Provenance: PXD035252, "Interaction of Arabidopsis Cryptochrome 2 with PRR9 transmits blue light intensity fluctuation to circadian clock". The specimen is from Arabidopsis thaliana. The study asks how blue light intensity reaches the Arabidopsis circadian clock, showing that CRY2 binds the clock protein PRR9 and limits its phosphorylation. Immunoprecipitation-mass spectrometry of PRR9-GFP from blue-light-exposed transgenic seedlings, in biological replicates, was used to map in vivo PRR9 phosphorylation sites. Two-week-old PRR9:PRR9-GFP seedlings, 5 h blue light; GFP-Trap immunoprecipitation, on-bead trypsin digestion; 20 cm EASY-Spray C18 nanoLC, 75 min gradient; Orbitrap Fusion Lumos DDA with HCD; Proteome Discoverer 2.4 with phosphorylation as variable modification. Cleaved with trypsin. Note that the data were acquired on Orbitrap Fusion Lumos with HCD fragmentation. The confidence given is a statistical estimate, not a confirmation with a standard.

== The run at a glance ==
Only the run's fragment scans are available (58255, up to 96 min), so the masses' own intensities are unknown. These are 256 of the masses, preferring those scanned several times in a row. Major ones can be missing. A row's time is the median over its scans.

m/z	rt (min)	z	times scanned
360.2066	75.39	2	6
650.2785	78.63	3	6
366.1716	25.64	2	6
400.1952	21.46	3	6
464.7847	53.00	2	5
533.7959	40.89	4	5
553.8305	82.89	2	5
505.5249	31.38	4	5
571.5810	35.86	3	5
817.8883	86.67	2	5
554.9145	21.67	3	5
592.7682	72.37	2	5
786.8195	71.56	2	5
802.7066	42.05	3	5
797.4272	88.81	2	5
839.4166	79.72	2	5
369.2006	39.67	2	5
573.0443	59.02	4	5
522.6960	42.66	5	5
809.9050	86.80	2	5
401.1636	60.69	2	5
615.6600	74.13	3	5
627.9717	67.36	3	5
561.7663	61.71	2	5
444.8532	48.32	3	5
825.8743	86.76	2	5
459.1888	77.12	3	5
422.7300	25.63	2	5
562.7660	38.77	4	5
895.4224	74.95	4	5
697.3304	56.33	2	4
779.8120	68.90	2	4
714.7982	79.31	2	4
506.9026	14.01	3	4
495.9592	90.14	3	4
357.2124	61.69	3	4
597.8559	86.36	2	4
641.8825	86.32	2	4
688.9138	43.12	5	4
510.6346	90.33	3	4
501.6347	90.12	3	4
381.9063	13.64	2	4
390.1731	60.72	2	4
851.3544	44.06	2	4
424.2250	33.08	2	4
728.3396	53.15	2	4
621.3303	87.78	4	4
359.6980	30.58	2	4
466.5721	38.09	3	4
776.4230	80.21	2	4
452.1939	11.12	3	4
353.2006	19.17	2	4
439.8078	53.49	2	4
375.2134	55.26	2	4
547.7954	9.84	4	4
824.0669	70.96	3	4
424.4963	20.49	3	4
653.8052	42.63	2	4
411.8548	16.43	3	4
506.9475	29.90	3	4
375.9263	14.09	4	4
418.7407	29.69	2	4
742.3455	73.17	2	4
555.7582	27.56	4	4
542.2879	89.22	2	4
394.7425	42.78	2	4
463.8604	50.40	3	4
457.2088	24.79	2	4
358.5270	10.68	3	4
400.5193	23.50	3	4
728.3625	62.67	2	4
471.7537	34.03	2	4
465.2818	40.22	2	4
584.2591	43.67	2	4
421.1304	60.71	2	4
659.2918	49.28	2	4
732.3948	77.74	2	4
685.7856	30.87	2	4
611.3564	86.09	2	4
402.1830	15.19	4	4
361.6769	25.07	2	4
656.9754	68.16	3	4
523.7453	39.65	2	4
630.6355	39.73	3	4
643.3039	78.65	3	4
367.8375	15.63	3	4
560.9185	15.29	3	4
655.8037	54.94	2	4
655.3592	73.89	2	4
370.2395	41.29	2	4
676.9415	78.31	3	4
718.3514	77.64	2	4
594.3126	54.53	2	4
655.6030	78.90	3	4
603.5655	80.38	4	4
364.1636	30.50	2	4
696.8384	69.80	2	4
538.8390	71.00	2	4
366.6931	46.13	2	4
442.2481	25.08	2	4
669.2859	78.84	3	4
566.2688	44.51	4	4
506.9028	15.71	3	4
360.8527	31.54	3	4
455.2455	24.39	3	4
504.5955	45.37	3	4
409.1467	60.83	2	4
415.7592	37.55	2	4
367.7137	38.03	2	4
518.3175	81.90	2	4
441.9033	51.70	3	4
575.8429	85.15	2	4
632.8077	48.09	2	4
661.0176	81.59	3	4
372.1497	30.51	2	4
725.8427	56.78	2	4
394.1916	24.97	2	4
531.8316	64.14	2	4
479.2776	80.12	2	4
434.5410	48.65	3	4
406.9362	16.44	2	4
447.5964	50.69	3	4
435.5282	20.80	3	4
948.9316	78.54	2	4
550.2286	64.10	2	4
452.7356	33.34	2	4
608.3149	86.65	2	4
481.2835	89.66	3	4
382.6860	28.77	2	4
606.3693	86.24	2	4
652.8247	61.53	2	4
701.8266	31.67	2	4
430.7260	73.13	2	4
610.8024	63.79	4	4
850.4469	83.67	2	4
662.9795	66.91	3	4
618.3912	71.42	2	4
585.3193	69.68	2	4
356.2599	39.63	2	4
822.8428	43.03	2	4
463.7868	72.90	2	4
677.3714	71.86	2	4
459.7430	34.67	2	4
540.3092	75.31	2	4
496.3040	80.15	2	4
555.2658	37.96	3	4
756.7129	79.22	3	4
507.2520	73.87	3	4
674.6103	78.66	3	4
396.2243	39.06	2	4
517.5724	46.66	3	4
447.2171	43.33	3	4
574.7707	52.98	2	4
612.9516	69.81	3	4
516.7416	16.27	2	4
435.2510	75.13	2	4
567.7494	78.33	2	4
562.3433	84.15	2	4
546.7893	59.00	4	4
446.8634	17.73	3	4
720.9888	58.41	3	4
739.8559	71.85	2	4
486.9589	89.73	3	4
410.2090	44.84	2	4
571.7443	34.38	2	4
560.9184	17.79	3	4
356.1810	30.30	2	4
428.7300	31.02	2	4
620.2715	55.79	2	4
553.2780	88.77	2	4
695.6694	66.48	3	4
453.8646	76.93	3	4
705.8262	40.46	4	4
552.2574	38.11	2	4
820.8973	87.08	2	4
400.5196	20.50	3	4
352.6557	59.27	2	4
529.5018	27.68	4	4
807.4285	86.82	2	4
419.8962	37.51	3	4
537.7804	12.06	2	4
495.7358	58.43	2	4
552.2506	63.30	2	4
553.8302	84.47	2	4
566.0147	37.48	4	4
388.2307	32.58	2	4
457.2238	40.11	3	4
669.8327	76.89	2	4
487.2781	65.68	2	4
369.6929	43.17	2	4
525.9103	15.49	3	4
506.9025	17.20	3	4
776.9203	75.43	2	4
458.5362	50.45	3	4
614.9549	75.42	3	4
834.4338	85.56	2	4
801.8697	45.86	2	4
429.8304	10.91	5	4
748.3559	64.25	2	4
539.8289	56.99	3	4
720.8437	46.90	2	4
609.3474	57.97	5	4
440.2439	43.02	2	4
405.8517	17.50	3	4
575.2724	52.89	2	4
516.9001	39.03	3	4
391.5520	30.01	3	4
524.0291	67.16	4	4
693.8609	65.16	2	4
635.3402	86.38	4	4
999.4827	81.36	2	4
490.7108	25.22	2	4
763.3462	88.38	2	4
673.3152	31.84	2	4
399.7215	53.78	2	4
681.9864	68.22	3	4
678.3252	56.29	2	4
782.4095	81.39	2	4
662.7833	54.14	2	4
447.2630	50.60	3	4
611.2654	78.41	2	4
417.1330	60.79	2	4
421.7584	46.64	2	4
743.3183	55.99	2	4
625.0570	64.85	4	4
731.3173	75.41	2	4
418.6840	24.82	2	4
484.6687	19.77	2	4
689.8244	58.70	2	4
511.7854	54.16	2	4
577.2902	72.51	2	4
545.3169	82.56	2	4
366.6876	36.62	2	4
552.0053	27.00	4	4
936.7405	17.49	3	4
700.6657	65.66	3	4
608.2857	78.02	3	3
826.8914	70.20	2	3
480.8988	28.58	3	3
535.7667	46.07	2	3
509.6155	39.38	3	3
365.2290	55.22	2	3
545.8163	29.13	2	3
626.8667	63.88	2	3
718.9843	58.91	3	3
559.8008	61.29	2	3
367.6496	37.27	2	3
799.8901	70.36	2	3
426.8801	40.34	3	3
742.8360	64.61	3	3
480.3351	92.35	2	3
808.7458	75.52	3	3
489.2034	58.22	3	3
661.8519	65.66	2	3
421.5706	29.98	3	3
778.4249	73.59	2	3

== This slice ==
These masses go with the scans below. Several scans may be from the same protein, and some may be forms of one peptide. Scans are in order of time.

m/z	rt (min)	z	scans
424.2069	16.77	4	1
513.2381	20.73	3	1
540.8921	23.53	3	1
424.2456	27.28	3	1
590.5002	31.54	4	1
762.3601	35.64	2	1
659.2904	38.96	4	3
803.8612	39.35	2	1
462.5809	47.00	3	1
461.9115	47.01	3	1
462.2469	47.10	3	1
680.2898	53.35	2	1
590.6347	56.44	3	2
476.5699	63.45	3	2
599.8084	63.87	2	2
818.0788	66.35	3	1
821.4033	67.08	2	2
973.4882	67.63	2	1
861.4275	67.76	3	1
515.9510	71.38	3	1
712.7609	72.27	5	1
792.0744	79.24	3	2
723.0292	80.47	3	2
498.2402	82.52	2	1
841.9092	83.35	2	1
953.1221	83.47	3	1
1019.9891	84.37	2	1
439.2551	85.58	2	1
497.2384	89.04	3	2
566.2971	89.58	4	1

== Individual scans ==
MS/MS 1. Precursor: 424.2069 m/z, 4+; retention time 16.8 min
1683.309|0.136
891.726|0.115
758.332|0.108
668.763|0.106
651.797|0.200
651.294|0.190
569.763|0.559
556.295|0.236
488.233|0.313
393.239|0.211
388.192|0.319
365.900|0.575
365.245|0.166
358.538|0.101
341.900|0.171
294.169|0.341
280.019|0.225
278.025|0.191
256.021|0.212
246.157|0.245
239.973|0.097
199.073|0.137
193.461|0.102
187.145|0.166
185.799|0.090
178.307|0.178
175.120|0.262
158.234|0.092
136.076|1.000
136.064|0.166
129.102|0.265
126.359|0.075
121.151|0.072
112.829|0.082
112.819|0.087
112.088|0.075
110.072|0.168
Assignments: 136.08 [imm(Y)], 569.76 [y(9)²⁺], 294.17 [b(2)], 388.19 [y(6)²⁺], 488.23 [y(8)²⁺], 175.12 [y(1)], 246.16 [y(2)], 556.30 [b(4)], 393.24 [b(3)], 651.80 [b(10)-NH3²⁺], 651.29 [y(10)²⁺], 110.07 [imm(H)], 365.25 [a(3)], 112.09 [imm(R-NH3)]
Candidate: RHVYYAEDREEAR
Reliability: very strong, 99%

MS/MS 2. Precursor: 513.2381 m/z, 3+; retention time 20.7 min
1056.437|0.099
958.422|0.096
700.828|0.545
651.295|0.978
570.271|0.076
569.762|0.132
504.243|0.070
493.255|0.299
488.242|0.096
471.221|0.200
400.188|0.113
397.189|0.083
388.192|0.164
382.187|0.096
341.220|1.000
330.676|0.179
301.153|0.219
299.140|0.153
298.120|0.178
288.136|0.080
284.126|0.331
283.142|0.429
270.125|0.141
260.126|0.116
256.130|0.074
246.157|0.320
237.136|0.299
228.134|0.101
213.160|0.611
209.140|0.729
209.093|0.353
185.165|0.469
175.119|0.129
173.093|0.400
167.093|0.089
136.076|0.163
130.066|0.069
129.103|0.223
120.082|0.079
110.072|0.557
Compared with scan 1, this peptide measures about 156.11 Da lighter. Recurring here: that scan's y(1), y(2), y(6)²⁺, y(9)²⁺ and y(10)²⁺. Shifted by that mass: scan 1's b(3) to 237.14 (b(2) here).
Assignments: 651.30 [y(10)²⁺], 209.14 [a(2)], 110.07 [imm(H)], 700.83 [y(11)²⁺], 246.16 [y(2)], 237.14 [b(2)], 330.68 [y(5)²⁺], 388.19 [y(6)²⁺], 136.08 [imm(Y)], 569.76 [y(9)²⁺], 175.12 [y(1)], 958.42 [y(8)-NH3], 382.19 [b(3)-H2O], 504.24 [y(4)]
Candidate: HVYYAEDREEAR
Reliability: very strong, 99%

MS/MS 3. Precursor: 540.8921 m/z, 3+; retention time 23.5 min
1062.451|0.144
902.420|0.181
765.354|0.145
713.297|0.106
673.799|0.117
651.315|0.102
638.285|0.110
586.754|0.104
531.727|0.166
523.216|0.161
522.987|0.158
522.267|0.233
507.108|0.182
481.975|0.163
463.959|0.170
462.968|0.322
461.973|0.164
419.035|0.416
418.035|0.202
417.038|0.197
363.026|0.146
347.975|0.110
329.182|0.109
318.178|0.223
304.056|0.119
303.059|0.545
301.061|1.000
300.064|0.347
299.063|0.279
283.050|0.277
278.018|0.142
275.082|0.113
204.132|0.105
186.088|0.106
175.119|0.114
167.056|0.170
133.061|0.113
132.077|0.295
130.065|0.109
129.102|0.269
Assignments: 129.10 [y(1)-H2O], 522.27 [y(6)], 318.18 [y(4)], 902.42 [y(9)], 531.73 [y(10)²⁺], 523.22 [y(10)-NH3²⁺], 765.35 [y(8)], 1062.45 [y(10)], 673.80 [y(13)²⁺], 275.08 [b(2)], 638.29 [y(12)²⁺], 204.13 [y(2)], 651.32 [y(7)]
Candidate: NC(+57.02)ANVC(+57.02)HNEGFGGGK
Reliability: very strong, 99%

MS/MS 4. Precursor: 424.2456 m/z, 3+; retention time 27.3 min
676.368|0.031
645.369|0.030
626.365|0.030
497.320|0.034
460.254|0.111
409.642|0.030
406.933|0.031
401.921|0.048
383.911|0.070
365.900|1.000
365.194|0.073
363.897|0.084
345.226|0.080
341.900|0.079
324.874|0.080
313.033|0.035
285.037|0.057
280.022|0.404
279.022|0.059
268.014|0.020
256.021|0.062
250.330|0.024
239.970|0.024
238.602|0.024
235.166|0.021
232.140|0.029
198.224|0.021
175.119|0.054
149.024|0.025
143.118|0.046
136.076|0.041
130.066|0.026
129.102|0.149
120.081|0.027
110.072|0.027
Assignments: 460.25 [y(4)], 345.23 [y(3)], 175.12 [y(1)], 497.32 [b(4)], 645.37 [y(6)], 626.37 [b(5)], 232.14 [y(2)]
Candidate: LRNLEGKDLGR
Reliability: strong, 90%

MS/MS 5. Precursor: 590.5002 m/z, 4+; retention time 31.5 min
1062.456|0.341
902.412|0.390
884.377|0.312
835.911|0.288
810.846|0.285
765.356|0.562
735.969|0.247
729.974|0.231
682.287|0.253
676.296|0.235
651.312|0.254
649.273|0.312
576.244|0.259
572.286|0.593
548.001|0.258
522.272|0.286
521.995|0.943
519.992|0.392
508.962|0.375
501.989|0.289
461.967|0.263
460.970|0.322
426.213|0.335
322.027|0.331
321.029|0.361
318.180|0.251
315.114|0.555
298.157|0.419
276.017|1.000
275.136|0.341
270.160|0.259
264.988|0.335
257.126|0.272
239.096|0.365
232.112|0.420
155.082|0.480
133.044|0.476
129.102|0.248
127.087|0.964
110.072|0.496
Compared with scan 3, this peptide measures about 738.32 Da heavier. Shared peaks include scan 3's y(4), y(6), y(7), y(8), y(9) and y(10).
Assignments: 127.09 [a(2)], 765.36 [y(8)], 315.11 [b(3)], 110.07 [imm(H)], 155.08 [b(2)], 133.04 [imm(C(cam))], 902.41 [y(9)], 1062.46 [y(10)], 649.27 [b(12)²⁺], 522.27 [y(6)], 810.85 [y(15)²⁺], 576.24 [y(21)⁴⁺], 651.31 [y(7)], 682.29 [y(19)³⁺], 318.18 [y(4)], 129.10 [y(1)-H2O]
Candidate: GPC(+57.02)VSTHNC(+57.02)ANVC(+57.02)HNEGFGGGK
Reliability: strong, 90%

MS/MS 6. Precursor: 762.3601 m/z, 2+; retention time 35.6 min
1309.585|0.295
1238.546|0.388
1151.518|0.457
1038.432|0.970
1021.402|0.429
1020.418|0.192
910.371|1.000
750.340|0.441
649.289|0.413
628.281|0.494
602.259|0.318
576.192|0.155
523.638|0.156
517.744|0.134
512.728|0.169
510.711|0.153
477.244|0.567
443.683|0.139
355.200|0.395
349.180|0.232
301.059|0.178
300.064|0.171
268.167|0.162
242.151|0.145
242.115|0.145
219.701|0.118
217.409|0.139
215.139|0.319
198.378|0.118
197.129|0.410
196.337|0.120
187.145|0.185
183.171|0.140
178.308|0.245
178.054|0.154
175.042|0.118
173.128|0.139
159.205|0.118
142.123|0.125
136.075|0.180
Assignments: 910.37 [y(8)], 1038.43 [y(9)], 477.24 [y(4)], 1151.52 [y(10)], 750.34 [y(7)], 1021.40 [y(9)-NH3], 649.29 [y(6)], 197.13 [b(2)-H2O], 355.20 [b(4)-H2O], 1238.55 [y(11)], 215.14 [b(2)], 1309.59 [y(12)], 349.18 [y(3)], 1020.42 [y(9)-H2O], 187.15 [a(2)], 268.17 [b(3)-H2O], 510.71 [y(9)-H2O²⁺], 242.15 [int. LQ]
Candidate: LTASLQC(+57.02)TGDQSSR
Reliability: very strong, 99%

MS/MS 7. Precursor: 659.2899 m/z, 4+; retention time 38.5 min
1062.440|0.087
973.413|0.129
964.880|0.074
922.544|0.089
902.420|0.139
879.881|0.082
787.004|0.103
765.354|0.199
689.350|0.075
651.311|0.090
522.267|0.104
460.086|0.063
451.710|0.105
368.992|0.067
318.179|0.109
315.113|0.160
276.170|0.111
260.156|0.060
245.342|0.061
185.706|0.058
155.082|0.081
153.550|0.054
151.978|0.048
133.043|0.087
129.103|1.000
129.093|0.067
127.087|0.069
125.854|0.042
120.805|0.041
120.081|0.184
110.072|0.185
Against scan 5, the neutral mass is about 275.16 Da heavier. Shared peaks include scan 5's y(4), y(6), y(7), y(8), y(9) and y(10).
Assignments: 129.10 [y(1)-H2O], 765.35 [y(8)], 110.07 [imm(H)], 120.08 [imm(F)], 315.11 [int. GPC(+57.02)], 902.42 [y(9)], 973.41 [y(18)²⁺], 276.17 [b(2)], 318.18 [y(4)], 451.71 [y(9)²⁺], 522.27 [y(6)], 787.00 [y(22)³⁺], 651.31 [y(7)], 133.04 [imm(C(cam))], 1062.44 [y(10)], 155.08 [int. GP], 689.35 [b(6)], 964.88 [y(18)-NH3²⁺], 127.09 [int. GP-CO]
Candidate: FKGPC(+57.02)VSTHNC(+57.02)ANVC(+57.02)HNEGFGGGK
Reliability: strong, 90%

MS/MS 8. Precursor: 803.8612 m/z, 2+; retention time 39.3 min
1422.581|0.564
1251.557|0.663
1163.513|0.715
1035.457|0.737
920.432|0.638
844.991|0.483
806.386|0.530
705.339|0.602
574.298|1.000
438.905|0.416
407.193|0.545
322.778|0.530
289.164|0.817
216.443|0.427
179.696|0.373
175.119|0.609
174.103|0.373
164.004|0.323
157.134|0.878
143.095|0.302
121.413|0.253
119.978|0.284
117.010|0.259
Assignments: 574.30 [y(5)], 157.13 [a(2)], 289.16 [y(2)], 1035.46 [y(9)], 1163.51 [y(10)], 920.43 [y(8)], 175.12 [y(1)], 705.34 [y(6)], 1422.58 [y(13)], 806.39 [y(7)]
Candidate: ALGDSQDNTMGVENR
Reliability: very strong, 99%

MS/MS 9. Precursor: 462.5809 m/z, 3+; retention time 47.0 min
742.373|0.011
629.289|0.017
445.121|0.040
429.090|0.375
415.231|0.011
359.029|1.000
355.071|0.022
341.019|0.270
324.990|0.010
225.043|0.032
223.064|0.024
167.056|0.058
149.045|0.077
Assignments: 629.29 [b(5)], 742.37 [b(6)], 415.23 [y(4)]
Candidate: LRDDELLNPNGK with an M+2 precursor
Reliability: strong, 85%

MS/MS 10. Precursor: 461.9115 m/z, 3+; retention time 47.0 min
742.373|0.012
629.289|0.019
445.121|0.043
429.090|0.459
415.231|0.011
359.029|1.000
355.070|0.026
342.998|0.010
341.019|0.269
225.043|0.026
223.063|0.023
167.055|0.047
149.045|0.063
Assignments: 629.29 [b(5)], 742.37 [b(6)], 415.23 [y(4)]
Candidate: LRDDELLNPNGK
Reliability: strong, 85%

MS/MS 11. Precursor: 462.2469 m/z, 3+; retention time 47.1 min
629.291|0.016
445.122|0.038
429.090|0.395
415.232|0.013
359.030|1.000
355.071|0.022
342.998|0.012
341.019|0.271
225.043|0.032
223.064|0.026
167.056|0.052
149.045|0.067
Assignments: 629.29 [b(5)], 415.23 [y(4)]
Candidate: LRDDELLNPNGK with an M+1 precursor
Reliability: weak, 60%

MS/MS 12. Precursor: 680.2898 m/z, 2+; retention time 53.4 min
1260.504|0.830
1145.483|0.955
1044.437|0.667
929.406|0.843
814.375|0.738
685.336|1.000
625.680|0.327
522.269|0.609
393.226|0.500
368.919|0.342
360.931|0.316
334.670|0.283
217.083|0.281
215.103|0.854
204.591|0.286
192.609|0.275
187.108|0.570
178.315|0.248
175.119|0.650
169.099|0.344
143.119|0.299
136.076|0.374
Assignments: 685.34 [y(5)], 1145.48 [y(9)], 215.10 [b(2)], 929.41 [y(7)], 1260.50 [y(10)], 814.38 [y(6)], 1044.44 [y(8)], 175.12 [y(1)], 522.27 [y(4)], 187.11 [a(2)], 393.23 [y(3)], 136.08 [imm(Y)], 217.08 [int. DT]
Candidate: VDTDDEYEFAR
Reliability: very strong, 99%

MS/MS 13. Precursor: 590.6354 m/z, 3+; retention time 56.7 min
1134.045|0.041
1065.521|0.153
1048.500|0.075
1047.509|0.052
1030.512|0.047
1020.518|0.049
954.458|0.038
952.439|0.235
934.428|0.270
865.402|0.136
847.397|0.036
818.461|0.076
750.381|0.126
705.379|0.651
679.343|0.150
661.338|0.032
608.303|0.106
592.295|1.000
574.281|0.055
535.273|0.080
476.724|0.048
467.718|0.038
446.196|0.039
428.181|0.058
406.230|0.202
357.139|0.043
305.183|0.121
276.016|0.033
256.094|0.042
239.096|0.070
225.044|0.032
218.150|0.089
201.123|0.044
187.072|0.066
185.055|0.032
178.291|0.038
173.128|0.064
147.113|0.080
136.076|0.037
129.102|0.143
Assignments: 592.30 [y(6)], 705.38 [y(7)], 934.43 [b(9)-H2O], 952.44 [b(9)], 406.23 [y(4)], 1065.52 [b(10)], 679.34 [b(6)], 129.10 [y(1)-H2O], 865.40 [b(8)], 750.38 [b(7)], 305.18 [y(3)], 608.30 [b(5)], 218.15 [y(2)], 147.11 [y(1)], 535.27 [y(5)], 818.46 [y(8)], 1048.50 [b(10)-NH3], 187.07 [int. AD], 574.28 [y(6)-H2O], 1047.51 [b(10)-H2O], 1020.52 [y(10)], 476.72 [b(9)²⁺], 201.12 [y(2)-NH3], 467.72 [b(9)-H2O²⁺], 136.08 [imm(Y)], 847.40 [b(8)-H2O], 661.34 [b(6)-H2O]
Candidate: KTYNTAADSLLGETSAK
Reliability: very strong, 99%

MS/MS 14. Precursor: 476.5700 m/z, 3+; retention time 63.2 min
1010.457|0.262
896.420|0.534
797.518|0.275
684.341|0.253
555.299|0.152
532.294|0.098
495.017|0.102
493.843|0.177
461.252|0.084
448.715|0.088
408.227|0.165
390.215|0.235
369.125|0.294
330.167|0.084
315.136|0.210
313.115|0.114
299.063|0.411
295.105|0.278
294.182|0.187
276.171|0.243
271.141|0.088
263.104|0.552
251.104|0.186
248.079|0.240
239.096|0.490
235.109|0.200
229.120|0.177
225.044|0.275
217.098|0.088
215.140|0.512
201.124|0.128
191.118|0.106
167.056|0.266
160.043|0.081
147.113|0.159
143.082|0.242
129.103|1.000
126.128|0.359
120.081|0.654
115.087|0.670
Assignments: 129.10 [y(1)-H2O], 115.09 [a(2)], 120.08 [imm(F)], 896.42 [y(7)], 1010.46 [y(8)], 684.34 [y(5)], 276.17 [y(2)-H2O], 143.08 [b(2)], 390.22 [y(3)-H2O], 294.18 [y(2)], 408.23 [y(3)], 147.11 [y(1)], 555.30 [y(4)], 532.29 [b(5)], 448.72 [y(7)²⁺], 461.25 [int. AFKN]
Candidate: AAFKNPDEFNFK
Reliability: very strong, 99%

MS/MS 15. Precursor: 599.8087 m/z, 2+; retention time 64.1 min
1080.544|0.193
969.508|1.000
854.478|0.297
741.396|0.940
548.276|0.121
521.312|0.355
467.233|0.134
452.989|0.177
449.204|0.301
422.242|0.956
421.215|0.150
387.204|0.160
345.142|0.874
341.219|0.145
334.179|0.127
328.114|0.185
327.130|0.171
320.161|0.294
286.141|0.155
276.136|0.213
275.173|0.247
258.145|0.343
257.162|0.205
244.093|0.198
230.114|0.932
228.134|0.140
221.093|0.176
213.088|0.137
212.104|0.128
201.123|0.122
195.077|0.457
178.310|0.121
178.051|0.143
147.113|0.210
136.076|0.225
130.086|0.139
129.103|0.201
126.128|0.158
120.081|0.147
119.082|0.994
Assignments: 969.51 [y(8)], 422.24 [y(3)], 741.40 [y(6)], 230.11 [b(2)], 345.14 [b(3)], 521.31 [y(4)], 258.15 [y(2)-NH3], 449.20 [int. DIGY], 854.48 [y(7)], 320.16 [int. GYV], 275.17 [y(2)], 136.08 [imm(Y)], 276.14 [int. FQ], 147.11 [y(1)], 257.16 [y(2)-H2O], 129.10 [y(1)-H2O], 244.09 [int. QD], 1080.54 [y(9)-NH3], 328.11 [b(3)-NH3], 221.09 [int. GY], 327.13 [b(3)-H2O], 286.14 [int. DIG], 120.08 [imm(F)], 130.09 [y(1)-NH3], 213.09 [b(2)-NH3], 467.23 [int. GYVF], 212.10 [b(2)-H2O], 334.18 [y(5)-NH3²⁺]
Candidate: TQDIGYVFQK
Reliability: very strong, 99%

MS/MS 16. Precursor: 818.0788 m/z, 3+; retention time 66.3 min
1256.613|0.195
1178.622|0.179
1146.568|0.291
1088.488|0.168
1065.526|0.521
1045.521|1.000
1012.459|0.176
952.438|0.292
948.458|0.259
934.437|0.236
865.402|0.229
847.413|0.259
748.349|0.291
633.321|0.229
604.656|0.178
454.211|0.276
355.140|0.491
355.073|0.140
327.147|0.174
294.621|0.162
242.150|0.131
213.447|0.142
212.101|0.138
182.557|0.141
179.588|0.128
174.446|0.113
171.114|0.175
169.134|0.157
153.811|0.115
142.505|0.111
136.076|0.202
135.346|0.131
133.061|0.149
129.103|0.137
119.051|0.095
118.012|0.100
Assignments: 1045.52 [y(10)], 1065.53 [b(10)], 952.44 [b(9)], 748.35 [y(7)], 1146.57 [y(11)], 847.41 [y(8)], 948.46 [y(9)], 934.44 [b(9)-H2O], 633.32 [y(6)], 865.40 [b(8)], 136.08 [imm(Y)], 1256.61 [y(12)-H2O], 1178.62 [b(11)], 129.10 [y(1)-H2O], 242.15 [int. LQ]
Candidate: KTYNTAADSLLQTPTVDSENGVK
Reliability: strong, 90%

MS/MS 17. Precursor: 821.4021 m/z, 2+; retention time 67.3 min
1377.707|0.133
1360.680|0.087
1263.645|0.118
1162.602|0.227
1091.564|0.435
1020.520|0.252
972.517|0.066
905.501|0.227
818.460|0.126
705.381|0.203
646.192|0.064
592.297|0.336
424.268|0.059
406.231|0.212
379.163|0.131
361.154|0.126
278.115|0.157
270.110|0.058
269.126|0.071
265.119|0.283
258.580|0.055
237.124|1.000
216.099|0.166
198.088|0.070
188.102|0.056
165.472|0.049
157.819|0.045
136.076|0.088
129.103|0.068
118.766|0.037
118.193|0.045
Against scan 13, the neutral mass is about 128.09 Da lighter. Recurring here: that scan's y(4), y(6), y(7), y(8) and y(10).
Assignments: 237.12 [a(2)], 1091.56 [y(11)], 592.30 [y(6)], 265.12 [b(2)], 1020.52 [y(10)], 905.50 [y(9)], 1162.60 [y(12)], 406.23 [y(4)], 705.38 [y(7)], 216.10 [int. NT], 278.12 [int. YN], 1377.71 [y(14)], 379.16 [b(3)], 818.46 [y(8)], 361.15 [b(3)-H2O], 1263.65 [y(13)], 136.08 [imm(Y)], 1360.68 [y(14)-NH3], 198.09 [int. NT-H2O], 129.10 [y(1)-H2O], 188.10 [int. NT-CO]
Candidate: TYNTAADSLLGETSAK
Reliability: very strong, 99%

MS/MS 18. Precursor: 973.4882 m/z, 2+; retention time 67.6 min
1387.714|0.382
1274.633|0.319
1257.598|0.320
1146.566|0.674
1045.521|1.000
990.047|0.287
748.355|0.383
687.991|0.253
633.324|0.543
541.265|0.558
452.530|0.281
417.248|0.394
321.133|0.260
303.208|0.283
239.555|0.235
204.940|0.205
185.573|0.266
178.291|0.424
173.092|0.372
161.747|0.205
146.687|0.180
Compared with scan 16, the neutral mass is about 506.25 Da lighter. Recurring here: scan 16's y(6), y(7), y(10) and y(11).
Assignments: 1045.52 [y(10)], 1146.57 [y(11)], 541.27 [b(6)-H2O], 633.32 [y(6)], 417.25 [y(4)], 748.36 [y(7)], 1387.71 [y(13)], 173.09 [b(2)], 1257.60 [y(12)-NH3], 1274.63 [y(12)], 303.21 [y(3)]
Candidate: TAADSLLQTPTVDSENGVK
Reliability: very strong, 99%

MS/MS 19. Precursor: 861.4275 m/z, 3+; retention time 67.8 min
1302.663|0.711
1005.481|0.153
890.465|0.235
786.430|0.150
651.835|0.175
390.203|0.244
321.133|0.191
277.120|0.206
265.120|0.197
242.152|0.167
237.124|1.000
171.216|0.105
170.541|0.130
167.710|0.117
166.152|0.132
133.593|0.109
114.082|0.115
Assignments: 237.12 [a(2)], 1302.66 [y(12)], 890.47 [y(8)], 265.12 [b(2)], 651.84 [y(12)²⁺], 242.15 [int. LQ]
Candidate: TYNTAADSLLQTPTVDSENGVKEK with an M+1 precursor
Reliability: weak, 60%

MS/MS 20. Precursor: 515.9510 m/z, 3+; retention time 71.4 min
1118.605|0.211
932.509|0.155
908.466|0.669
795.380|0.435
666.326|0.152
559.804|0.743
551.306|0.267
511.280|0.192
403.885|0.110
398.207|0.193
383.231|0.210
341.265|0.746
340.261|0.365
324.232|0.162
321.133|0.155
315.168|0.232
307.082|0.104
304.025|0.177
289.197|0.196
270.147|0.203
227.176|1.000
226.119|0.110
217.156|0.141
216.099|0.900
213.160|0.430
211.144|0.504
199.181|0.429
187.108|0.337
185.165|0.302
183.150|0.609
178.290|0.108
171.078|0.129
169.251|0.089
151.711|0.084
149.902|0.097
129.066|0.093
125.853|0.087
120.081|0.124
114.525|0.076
Assignments: 216.10 [b(2)], 559.80 [y(10)²⁺], 908.47 [y(8)], 795.38 [y(7)], 187.11 [y(2)], 551.31 [y(5)], 315.17 [b(3)], 1118.61 [y(10)], 511.28 [y(9)²⁺], 324.23 [int. IPI], 666.33 [y(6)]
Candidate: TNVIPIIEDARHPA
Reliability: very strong, 99%

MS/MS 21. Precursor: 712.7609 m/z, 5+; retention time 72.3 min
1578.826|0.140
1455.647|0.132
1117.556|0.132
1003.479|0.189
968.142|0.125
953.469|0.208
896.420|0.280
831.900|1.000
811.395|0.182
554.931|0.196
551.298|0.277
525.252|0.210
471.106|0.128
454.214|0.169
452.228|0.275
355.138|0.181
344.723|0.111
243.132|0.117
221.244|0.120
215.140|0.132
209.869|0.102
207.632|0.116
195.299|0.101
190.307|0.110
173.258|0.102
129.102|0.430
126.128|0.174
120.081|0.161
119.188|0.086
Assignments: 831.90 [y(14)²⁺], 896.42 [y(15)²⁺], 551.30 [y(5)], 452.23 [y(4)], 554.93 [y(14)³⁺], 1003.48 [y(17)²⁺], 120.08 [imm(F)], 215.14 [int. TL]
Candidate: KLQQEQFKPAEQVTLEPFERDHAC(+57.02)VVGGYR
Reliability: weak, 60%

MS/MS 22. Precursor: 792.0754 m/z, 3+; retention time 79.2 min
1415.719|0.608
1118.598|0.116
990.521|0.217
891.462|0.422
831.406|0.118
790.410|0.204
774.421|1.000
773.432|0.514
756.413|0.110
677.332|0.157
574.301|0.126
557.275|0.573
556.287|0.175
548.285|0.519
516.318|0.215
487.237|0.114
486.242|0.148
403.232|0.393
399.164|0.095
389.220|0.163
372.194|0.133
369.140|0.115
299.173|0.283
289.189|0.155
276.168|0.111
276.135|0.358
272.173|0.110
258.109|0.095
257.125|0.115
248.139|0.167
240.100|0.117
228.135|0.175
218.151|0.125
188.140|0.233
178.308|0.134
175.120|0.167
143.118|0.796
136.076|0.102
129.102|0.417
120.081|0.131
Assignments: 143.12 [a(1)], 1415.72 [y(12)], 548.29 [y(4)], 891.46 [y(7)], 299.17 [b(2)], 990.52 [y(8)], 790.41 [y(6)], 175.12 [y(1)], 677.33 [y(5)], 120.08 [imm(F)], 831.41 [b(6)], 1118.60 [y(9)]
Candidate: (+57.02)-LQQEQFKPAEQVTLEPFER
Reliability: moderate, 75%

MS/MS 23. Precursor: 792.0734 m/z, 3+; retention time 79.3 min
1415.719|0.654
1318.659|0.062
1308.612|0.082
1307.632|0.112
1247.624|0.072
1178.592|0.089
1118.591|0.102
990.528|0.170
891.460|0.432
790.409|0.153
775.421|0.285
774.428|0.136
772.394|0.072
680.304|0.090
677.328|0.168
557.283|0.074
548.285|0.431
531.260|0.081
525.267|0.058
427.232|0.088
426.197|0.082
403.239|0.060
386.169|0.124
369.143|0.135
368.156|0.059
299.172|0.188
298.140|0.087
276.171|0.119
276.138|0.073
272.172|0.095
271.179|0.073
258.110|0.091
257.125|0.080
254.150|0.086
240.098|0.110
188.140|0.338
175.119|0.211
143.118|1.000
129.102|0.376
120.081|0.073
Assignments: 143.12 [a(1)], 1415.72 [y(12)], 891.46 [y(7)], 548.29 [y(4)], 175.12 [y(1)], 299.17 [b(2)], 990.53 [y(8)], 677.33 [y(5)], 790.41 [y(6)], 386.17 [int. QQE], 276.17 [int. FK], 240.10 [int. QE-H2O], 1118.59 [y(9)], 258.11 [int. QE], 427.23 [b(3)], 298.14 [int. PAE], 426.20 [int. PAEQ], 531.26 [y(4)-NH3], 257.13 [int. QQ], 271.18 [a(2)], 120.08 [imm(F)], 1247.62 [y(10)], 772.39 [y(6)-H2O], 1318.66 [y(11)], 368.16 [int. QQE-H2O], 525.27 [int. PAEQV]
Candidate: (+57.02)-LQQEQFKPAEQVTLEPFER
Reliability: moderate, 75%

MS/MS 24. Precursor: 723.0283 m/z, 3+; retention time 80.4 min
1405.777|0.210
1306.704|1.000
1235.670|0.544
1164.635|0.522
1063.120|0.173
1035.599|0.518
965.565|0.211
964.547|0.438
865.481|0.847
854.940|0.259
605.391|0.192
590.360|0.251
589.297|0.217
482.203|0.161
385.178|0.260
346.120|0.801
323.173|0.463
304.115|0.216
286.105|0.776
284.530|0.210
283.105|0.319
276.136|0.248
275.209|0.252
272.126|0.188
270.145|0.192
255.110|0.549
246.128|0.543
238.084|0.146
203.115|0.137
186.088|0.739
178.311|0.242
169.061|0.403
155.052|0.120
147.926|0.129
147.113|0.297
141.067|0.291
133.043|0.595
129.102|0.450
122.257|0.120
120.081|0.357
Assignments: 1306.70 [y(12)], 865.48 [y(7)], 346.12 [b(3)], 286.11 [int. DST-H2O], 186.09 [b(2)], 133.04 [imm(C(cam))], 1235.67 [y(11)], 1164.64 [y(10)], 129.10 [y(1)-H2O], 964.55 [y(8)], 169.06 [b(2)-NH3], 120.08 [imm(F)], 147.11 [y(1)], 854.94 [y(16)²⁺], 275.21 [y(2)], 590.36 [y(5)], 276.14 [int. FQ], 304.12 [int. DST], 1405.78 [y(13)], 272.13 [int. AAE]
Candidate: ANC(+57.02)IDSTVAAEAVFQSEVKK
Reliability: very strong, 99%

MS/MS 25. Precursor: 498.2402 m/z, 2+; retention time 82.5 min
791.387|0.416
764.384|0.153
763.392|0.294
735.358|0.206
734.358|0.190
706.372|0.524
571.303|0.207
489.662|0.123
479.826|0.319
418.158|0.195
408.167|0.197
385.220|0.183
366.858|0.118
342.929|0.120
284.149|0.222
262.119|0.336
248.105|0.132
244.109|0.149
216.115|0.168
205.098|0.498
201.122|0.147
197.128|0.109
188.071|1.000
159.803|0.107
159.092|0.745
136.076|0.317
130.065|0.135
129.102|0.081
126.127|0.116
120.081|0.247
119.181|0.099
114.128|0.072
Assignments: 159.09 [imm(W)], 706.37 [a(5)], 205.10 [y(1)], 791.39 [b(6)], 262.12 [y(2)], 136.08 [imm(Y)], 763.39 [a(6)], 571.30 [b(4)], 734.36 [b(5)], 385.22 [b(3)], 244.11 [y(2)-H2O]
Candidate: VREWYGW
Reliability: strong, 95%

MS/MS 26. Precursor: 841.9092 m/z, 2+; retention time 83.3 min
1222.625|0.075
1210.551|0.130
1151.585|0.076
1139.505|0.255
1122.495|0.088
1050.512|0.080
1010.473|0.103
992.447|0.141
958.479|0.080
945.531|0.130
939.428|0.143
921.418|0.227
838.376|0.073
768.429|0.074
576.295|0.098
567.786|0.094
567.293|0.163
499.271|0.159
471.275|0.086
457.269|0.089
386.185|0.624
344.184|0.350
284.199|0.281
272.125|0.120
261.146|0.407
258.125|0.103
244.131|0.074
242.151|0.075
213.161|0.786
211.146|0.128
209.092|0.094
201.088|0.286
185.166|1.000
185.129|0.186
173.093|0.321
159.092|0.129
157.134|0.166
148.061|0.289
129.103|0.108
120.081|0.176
Assignments: 185.17 [a(2)], 213.16 [b(2)], 261.15 [y(2)], 173.09 [int. TA], 148.06 [y(1)], 201.09 [int. AE], 284.20 [b(3)], 185.13 [int. AL], 120.08 [imm(F)], 157.13 [int. AL-CO], 567.29 [b(10)-H2O²⁺], 272.13 [int. AEA], 576.30 [b(10)²⁺], 567.79 [b(10)-NH3²⁺], 1151.59 [b(10)], 1222.63 [b(11)], 244.13 [int. DK]
Candidate: LVAFDKFDNTAEALE
Reliability: strong, 90%

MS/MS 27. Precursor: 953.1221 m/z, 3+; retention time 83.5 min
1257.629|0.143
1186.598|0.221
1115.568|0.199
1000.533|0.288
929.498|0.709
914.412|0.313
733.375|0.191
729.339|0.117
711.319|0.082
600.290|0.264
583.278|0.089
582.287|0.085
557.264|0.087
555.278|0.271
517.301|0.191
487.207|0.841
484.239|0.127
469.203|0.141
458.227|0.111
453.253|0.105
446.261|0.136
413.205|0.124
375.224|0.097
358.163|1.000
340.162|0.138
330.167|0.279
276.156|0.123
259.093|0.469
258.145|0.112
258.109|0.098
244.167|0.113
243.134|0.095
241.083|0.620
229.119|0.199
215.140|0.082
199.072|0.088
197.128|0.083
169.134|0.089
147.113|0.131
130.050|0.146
Assignments: 358.16 [b(3)], 487.21 [b(4)], 929.50 [y(9)], 241.08 [b(2)-H2O], 259.09 [b(2)], 914.41 [b(8)], 1000.53 [y(10)], 330.17 [a(3)], 555.28 [int. PVTDAA], 600.29 [b(5)], 1186.60 [y(12)], 229.12 [int. EV], 1115.57 [y(11)], 517.30 [y(5)], 733.38 [y(7)], 130.05 [b(1)], 1257.63 [y(13)], 446.26 [y(4)], 147.11 [y(1)], 484.24 [int. PVTDA], 413.21 [int. PVTD], 276.16 [y(2)], 729.34 [b(6)], 258.15 [y(2)-H2O], 258.11 [int. AAD], 375.22 [y(3)], 243.13 [int. EI], 169.13 [int. PV-CO], 197.13 [int. PV], 215.14 [int. TI], 711.32 [b(6)-H2O]
Candidate: (+42.01)-SEVEIENAATIEGNTAADAPVTDAAVEK
Reliability: very strong, 99%

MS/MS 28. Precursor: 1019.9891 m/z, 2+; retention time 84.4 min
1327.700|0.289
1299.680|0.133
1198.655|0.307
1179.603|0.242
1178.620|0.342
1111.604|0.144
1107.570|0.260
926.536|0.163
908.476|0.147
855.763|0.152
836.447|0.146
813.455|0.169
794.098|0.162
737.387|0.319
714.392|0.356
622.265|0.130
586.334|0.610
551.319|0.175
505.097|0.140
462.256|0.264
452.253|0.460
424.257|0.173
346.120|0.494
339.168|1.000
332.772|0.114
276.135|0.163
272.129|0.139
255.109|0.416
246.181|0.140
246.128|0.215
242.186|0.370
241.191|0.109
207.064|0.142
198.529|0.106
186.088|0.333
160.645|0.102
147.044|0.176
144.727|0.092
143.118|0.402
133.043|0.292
Relative to scan 24, the neutral mass is about 128.10 Da lighter. Shared peaks include that scan's b(2) and b(3). Shifted by that mass: scan 24's y(5) to 462.26 (y(4) here), y(7) to 737.39 (y(6) here), y(8) to 836.45 (y(7) here), y(11) to 1107.57 (y(10) here), y(12) to 1178.62 (y(11) here).
Assignments: 346.12 [b(3)], 1178.62 [y(11)], 186.09 [b(2)], 737.39 [y(6)], 133.04 [imm(C(cam))], 462.26 [y(4)], 1107.57 [y(10)], 836.45 [y(7)], 246.18 [y(2)]
Candidate: ANC(+57.02)IDSTVAAEAVFQSEVK
Reliability: strong, 90%

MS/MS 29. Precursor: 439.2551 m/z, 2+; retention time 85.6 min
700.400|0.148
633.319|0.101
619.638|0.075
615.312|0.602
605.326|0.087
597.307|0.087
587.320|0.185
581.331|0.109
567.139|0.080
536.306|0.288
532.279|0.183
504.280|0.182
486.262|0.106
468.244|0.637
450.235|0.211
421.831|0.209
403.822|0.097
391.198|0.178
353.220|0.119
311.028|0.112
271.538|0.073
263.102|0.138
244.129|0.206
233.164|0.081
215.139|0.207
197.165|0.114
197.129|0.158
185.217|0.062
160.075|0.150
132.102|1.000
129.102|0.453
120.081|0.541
Assignments: 132.10 [y(1)], 615.31 [b(5)-H2O], 120.08 [imm(F)], 244.13 [b(2)], 504.28 [b(4)], 391.20 [b(3)], 263.10 [int. DF], 633.32 [b(5)], 605.33 [a(5)]
Candidate: KDFIEIL
Reliability: strong, 95%

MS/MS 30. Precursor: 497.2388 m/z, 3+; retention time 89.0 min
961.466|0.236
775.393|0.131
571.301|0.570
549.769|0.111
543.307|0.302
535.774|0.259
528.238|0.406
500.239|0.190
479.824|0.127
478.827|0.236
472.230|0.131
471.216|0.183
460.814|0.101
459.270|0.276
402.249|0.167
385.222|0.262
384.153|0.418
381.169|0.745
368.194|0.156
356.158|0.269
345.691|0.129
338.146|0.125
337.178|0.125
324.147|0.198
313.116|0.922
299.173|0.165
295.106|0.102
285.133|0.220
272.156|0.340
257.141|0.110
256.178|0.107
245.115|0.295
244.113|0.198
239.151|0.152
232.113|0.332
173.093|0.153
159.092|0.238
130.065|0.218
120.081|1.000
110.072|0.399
Assignments: 120.08 [b(2)-NH3²⁺], 381.17 [int. GWH], 571.30 [b(4)], 528.24 [int. FGWH], 110.07 [imm(H)], 543.31 [a(4)], 245.12 [y(2)], 385.22 [b(3)], 159.09 [imm(W)], 961.47 [b(7)], 471.22 [int. WHF], 368.19 [b(3)-NH3], 239.15 [b(2)-NH3], 775.39 [b(6)], 472.23 [b(7)-H2O²⁺], 549.77 [b(8)²⁺], 256.18 [b(2)]
Candidate: VREWFGWHFPE
Reliability: very strong, 99%

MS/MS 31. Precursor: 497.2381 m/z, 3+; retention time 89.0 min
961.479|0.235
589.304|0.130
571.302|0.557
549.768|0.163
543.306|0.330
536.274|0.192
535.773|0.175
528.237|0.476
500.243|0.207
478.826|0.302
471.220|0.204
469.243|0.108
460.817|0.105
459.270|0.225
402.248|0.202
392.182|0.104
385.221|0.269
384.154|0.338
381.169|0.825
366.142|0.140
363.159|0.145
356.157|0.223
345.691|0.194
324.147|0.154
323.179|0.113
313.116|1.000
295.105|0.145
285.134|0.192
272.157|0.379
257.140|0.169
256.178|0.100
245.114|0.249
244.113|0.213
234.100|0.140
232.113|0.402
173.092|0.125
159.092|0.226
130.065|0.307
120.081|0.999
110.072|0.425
The same precursor as scan 30 and at about the same time. Recurring here: scan 30's b(2), b(3), b(4), b(7), b(8)²⁺ and y(2).
Assignments: 120.08 [b(2)-NH3²⁺], 381.17 [int. GWH], 571.30 [b(4)], 528.24 [int. FGWH], 110.07 [imm(H)], 543.31 [a(4)], 385.22 [b(3)], 245.11 [y(2)], 961.48 [b(7)], 159.09 [imm(W)], 549.77 [b(8)²⁺], 392.18 [y(3)], 256.18 [b(2)]
Candidate: VREWFGWHFPE
Reliability: very strong, 99%

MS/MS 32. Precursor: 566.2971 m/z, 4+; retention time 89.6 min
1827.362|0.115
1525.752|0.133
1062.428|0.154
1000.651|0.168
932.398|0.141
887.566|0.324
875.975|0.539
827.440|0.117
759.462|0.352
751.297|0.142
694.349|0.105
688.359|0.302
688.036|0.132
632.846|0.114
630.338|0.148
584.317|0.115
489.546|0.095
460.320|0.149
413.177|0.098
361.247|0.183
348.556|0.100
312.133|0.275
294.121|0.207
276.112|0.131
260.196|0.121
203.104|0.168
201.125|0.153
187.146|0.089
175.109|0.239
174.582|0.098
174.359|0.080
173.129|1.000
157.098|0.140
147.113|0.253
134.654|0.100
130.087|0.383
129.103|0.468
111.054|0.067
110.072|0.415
Assignments: 173.13 [a(2)], 875.98 [y(15)²⁺], 129.10 [y(1)-H2O], 110.07 [imm(H)], 130.09 [y(1)-NH3], 759.46 [y(7)], 887.57 [y(8)], 312.13 [int. SSH], 147.11 [y(1)], 294.12 [int. SSH-H2O], 361.25 [y(3)], 1000.65 [y(9)], 201.13 [b(2)], 460.32 [y(4)], 688.04 [y(18)³⁺], 260.20 [y(2)], 827.44 [y(14)²⁺], 584.32 [y(15)³⁺]
Candidate: TVSSHPTYEEMIKDAIVTLK
Reliability: very strong, 99%

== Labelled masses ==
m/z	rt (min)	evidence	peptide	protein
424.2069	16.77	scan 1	RHVYYAEDREEAR	At3g60360
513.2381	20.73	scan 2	HVYYAEDREEAR	At3g60360
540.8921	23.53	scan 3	NC(+57.02)ANVC(+57.02)HNEGFGGGK	PDF2.3
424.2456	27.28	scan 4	LRNLEGKDLGR	NOP5-2
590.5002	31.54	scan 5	GPC(+57.02)VSTHNC(+57.02)ANVC(+57.02)HNEGFGGGK	PDF2.3
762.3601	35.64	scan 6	LTASLQC(+57.02)TGDQSSR	At3g60360
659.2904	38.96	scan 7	FKGPC(+57.02)VSTHNC(+57.02)ANVC(+57.02)HNEGFGGGK	PDF2.3
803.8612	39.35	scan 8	ALGDSQDNTMGVENR	NOP5-1
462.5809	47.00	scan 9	LRDDELLNPNGK with an M+2 precursor	At3g60360
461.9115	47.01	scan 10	LRDDELLNPNGK	At3g60360
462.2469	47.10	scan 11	LRDDELLNPNGK with an M+1 precursor (uncertain)	At3g60360, if the peptide is right
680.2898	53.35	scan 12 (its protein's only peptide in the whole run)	VDTDDEYEFAR	CITRX (rests on one peptide)
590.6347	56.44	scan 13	KTYNTAADSLLGETSAK	NOP5-2
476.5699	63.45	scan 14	AAFKNPDEFNFK	At3g60360
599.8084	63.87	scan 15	TQDIGYVFQK	At3g60360
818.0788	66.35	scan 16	KTYNTAADSLLQTPTVDSENGVK	NOP5-1
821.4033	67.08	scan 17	TYNTAADSLLGETSAK	NOP5-2
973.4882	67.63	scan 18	TAADSLLQTPTVDSENGVK	NOP5-1
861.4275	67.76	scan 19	TYNTAADSLLQTPTVDSENGVKEK with an M+1 precursor (uncertain)	NOP5-1, if the peptide is right
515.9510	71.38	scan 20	TNVIPIIEDARHPA	FIB1 (or a close relative)
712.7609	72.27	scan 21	KLQQEQFKPAEQVTLEPFERDHAC(+57.02)VVGGYR (uncertain)	FIB1 (or a close relative), if the peptide is right
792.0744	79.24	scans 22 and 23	(+57.02)-LQQEQFKPAEQVTLEPFER (uncertain)	FIB1 (or a close relative), if the peptide is right
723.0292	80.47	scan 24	ANC(+57.02)IDSTVAAEAVFQSEVKK	FIB1
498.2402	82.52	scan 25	VREWYGW	NOP5-2
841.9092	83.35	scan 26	LVAFDKFDNTAEALE	NOP5-1
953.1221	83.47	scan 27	(+42.01)-SEVEIENAATIEGNTAADAPVTDAAVEK	At1g06760
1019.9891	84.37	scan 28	ANC(+57.02)IDSTVAAEAVFQSEVK	FIB1
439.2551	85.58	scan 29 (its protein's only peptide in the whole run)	KDFIEIL	GSTU19 (rests on one peptide)
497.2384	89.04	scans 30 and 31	VREWFGWHFPE	NOP5-1
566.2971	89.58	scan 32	TVSSHPTYEEMIKDAIVTLK	At1g06760

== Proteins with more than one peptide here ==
- Scans 1, 2, 6, 9, 10, 14 and 15: 6 peptides of Probable U3 small nucleolar RNA-associated protein 11 (At3g60360, Q9M223). These scans cover residues 55-66, 96-105, 116-142 and 206-217 of its 228 residues. Scan 11 may belong here too.
- Scans 3, 5 and 7: 3 peptides of Defensin-like protein 1 (PDF2.3, Q9ZUL7). These scans cover residues 40-63 of its 77 residues.
- Scans 4, 13, 17 and 25: 4 peptides of Probable nucleolar protein 5-2 (NOP5-2, Q9MAB3). These scans cover residues 182-188, 394-404 and 434-450 of its 533 residues.
- Scans 8, 16, 18, 26, 30 and 31: 5 peptides of Probable nucleolar protein 5-1 (NOP5-1, O04658). These scans cover residues 44-58, 181-191, 372-386 and 433-455 of its 533 residues. Scan 19 may belong here too.
- Scans 20, 24 and 28: 3 peptides of rRNA 2'-O-methyltransferase fibrillarin 1 (FIB1, Q9FEF8). These scans cover residues 192-205 and 250-269 of its 308 residues. 1 of the peptides could also come from a close relative. Scans 21, 22 and 23 may belong here too.
- Scans 27 and 32: 2 peptides of Histone H1.1 (At1g06760, P26568). These scans cover residues 2-29 and 58-77 of its 274 residues.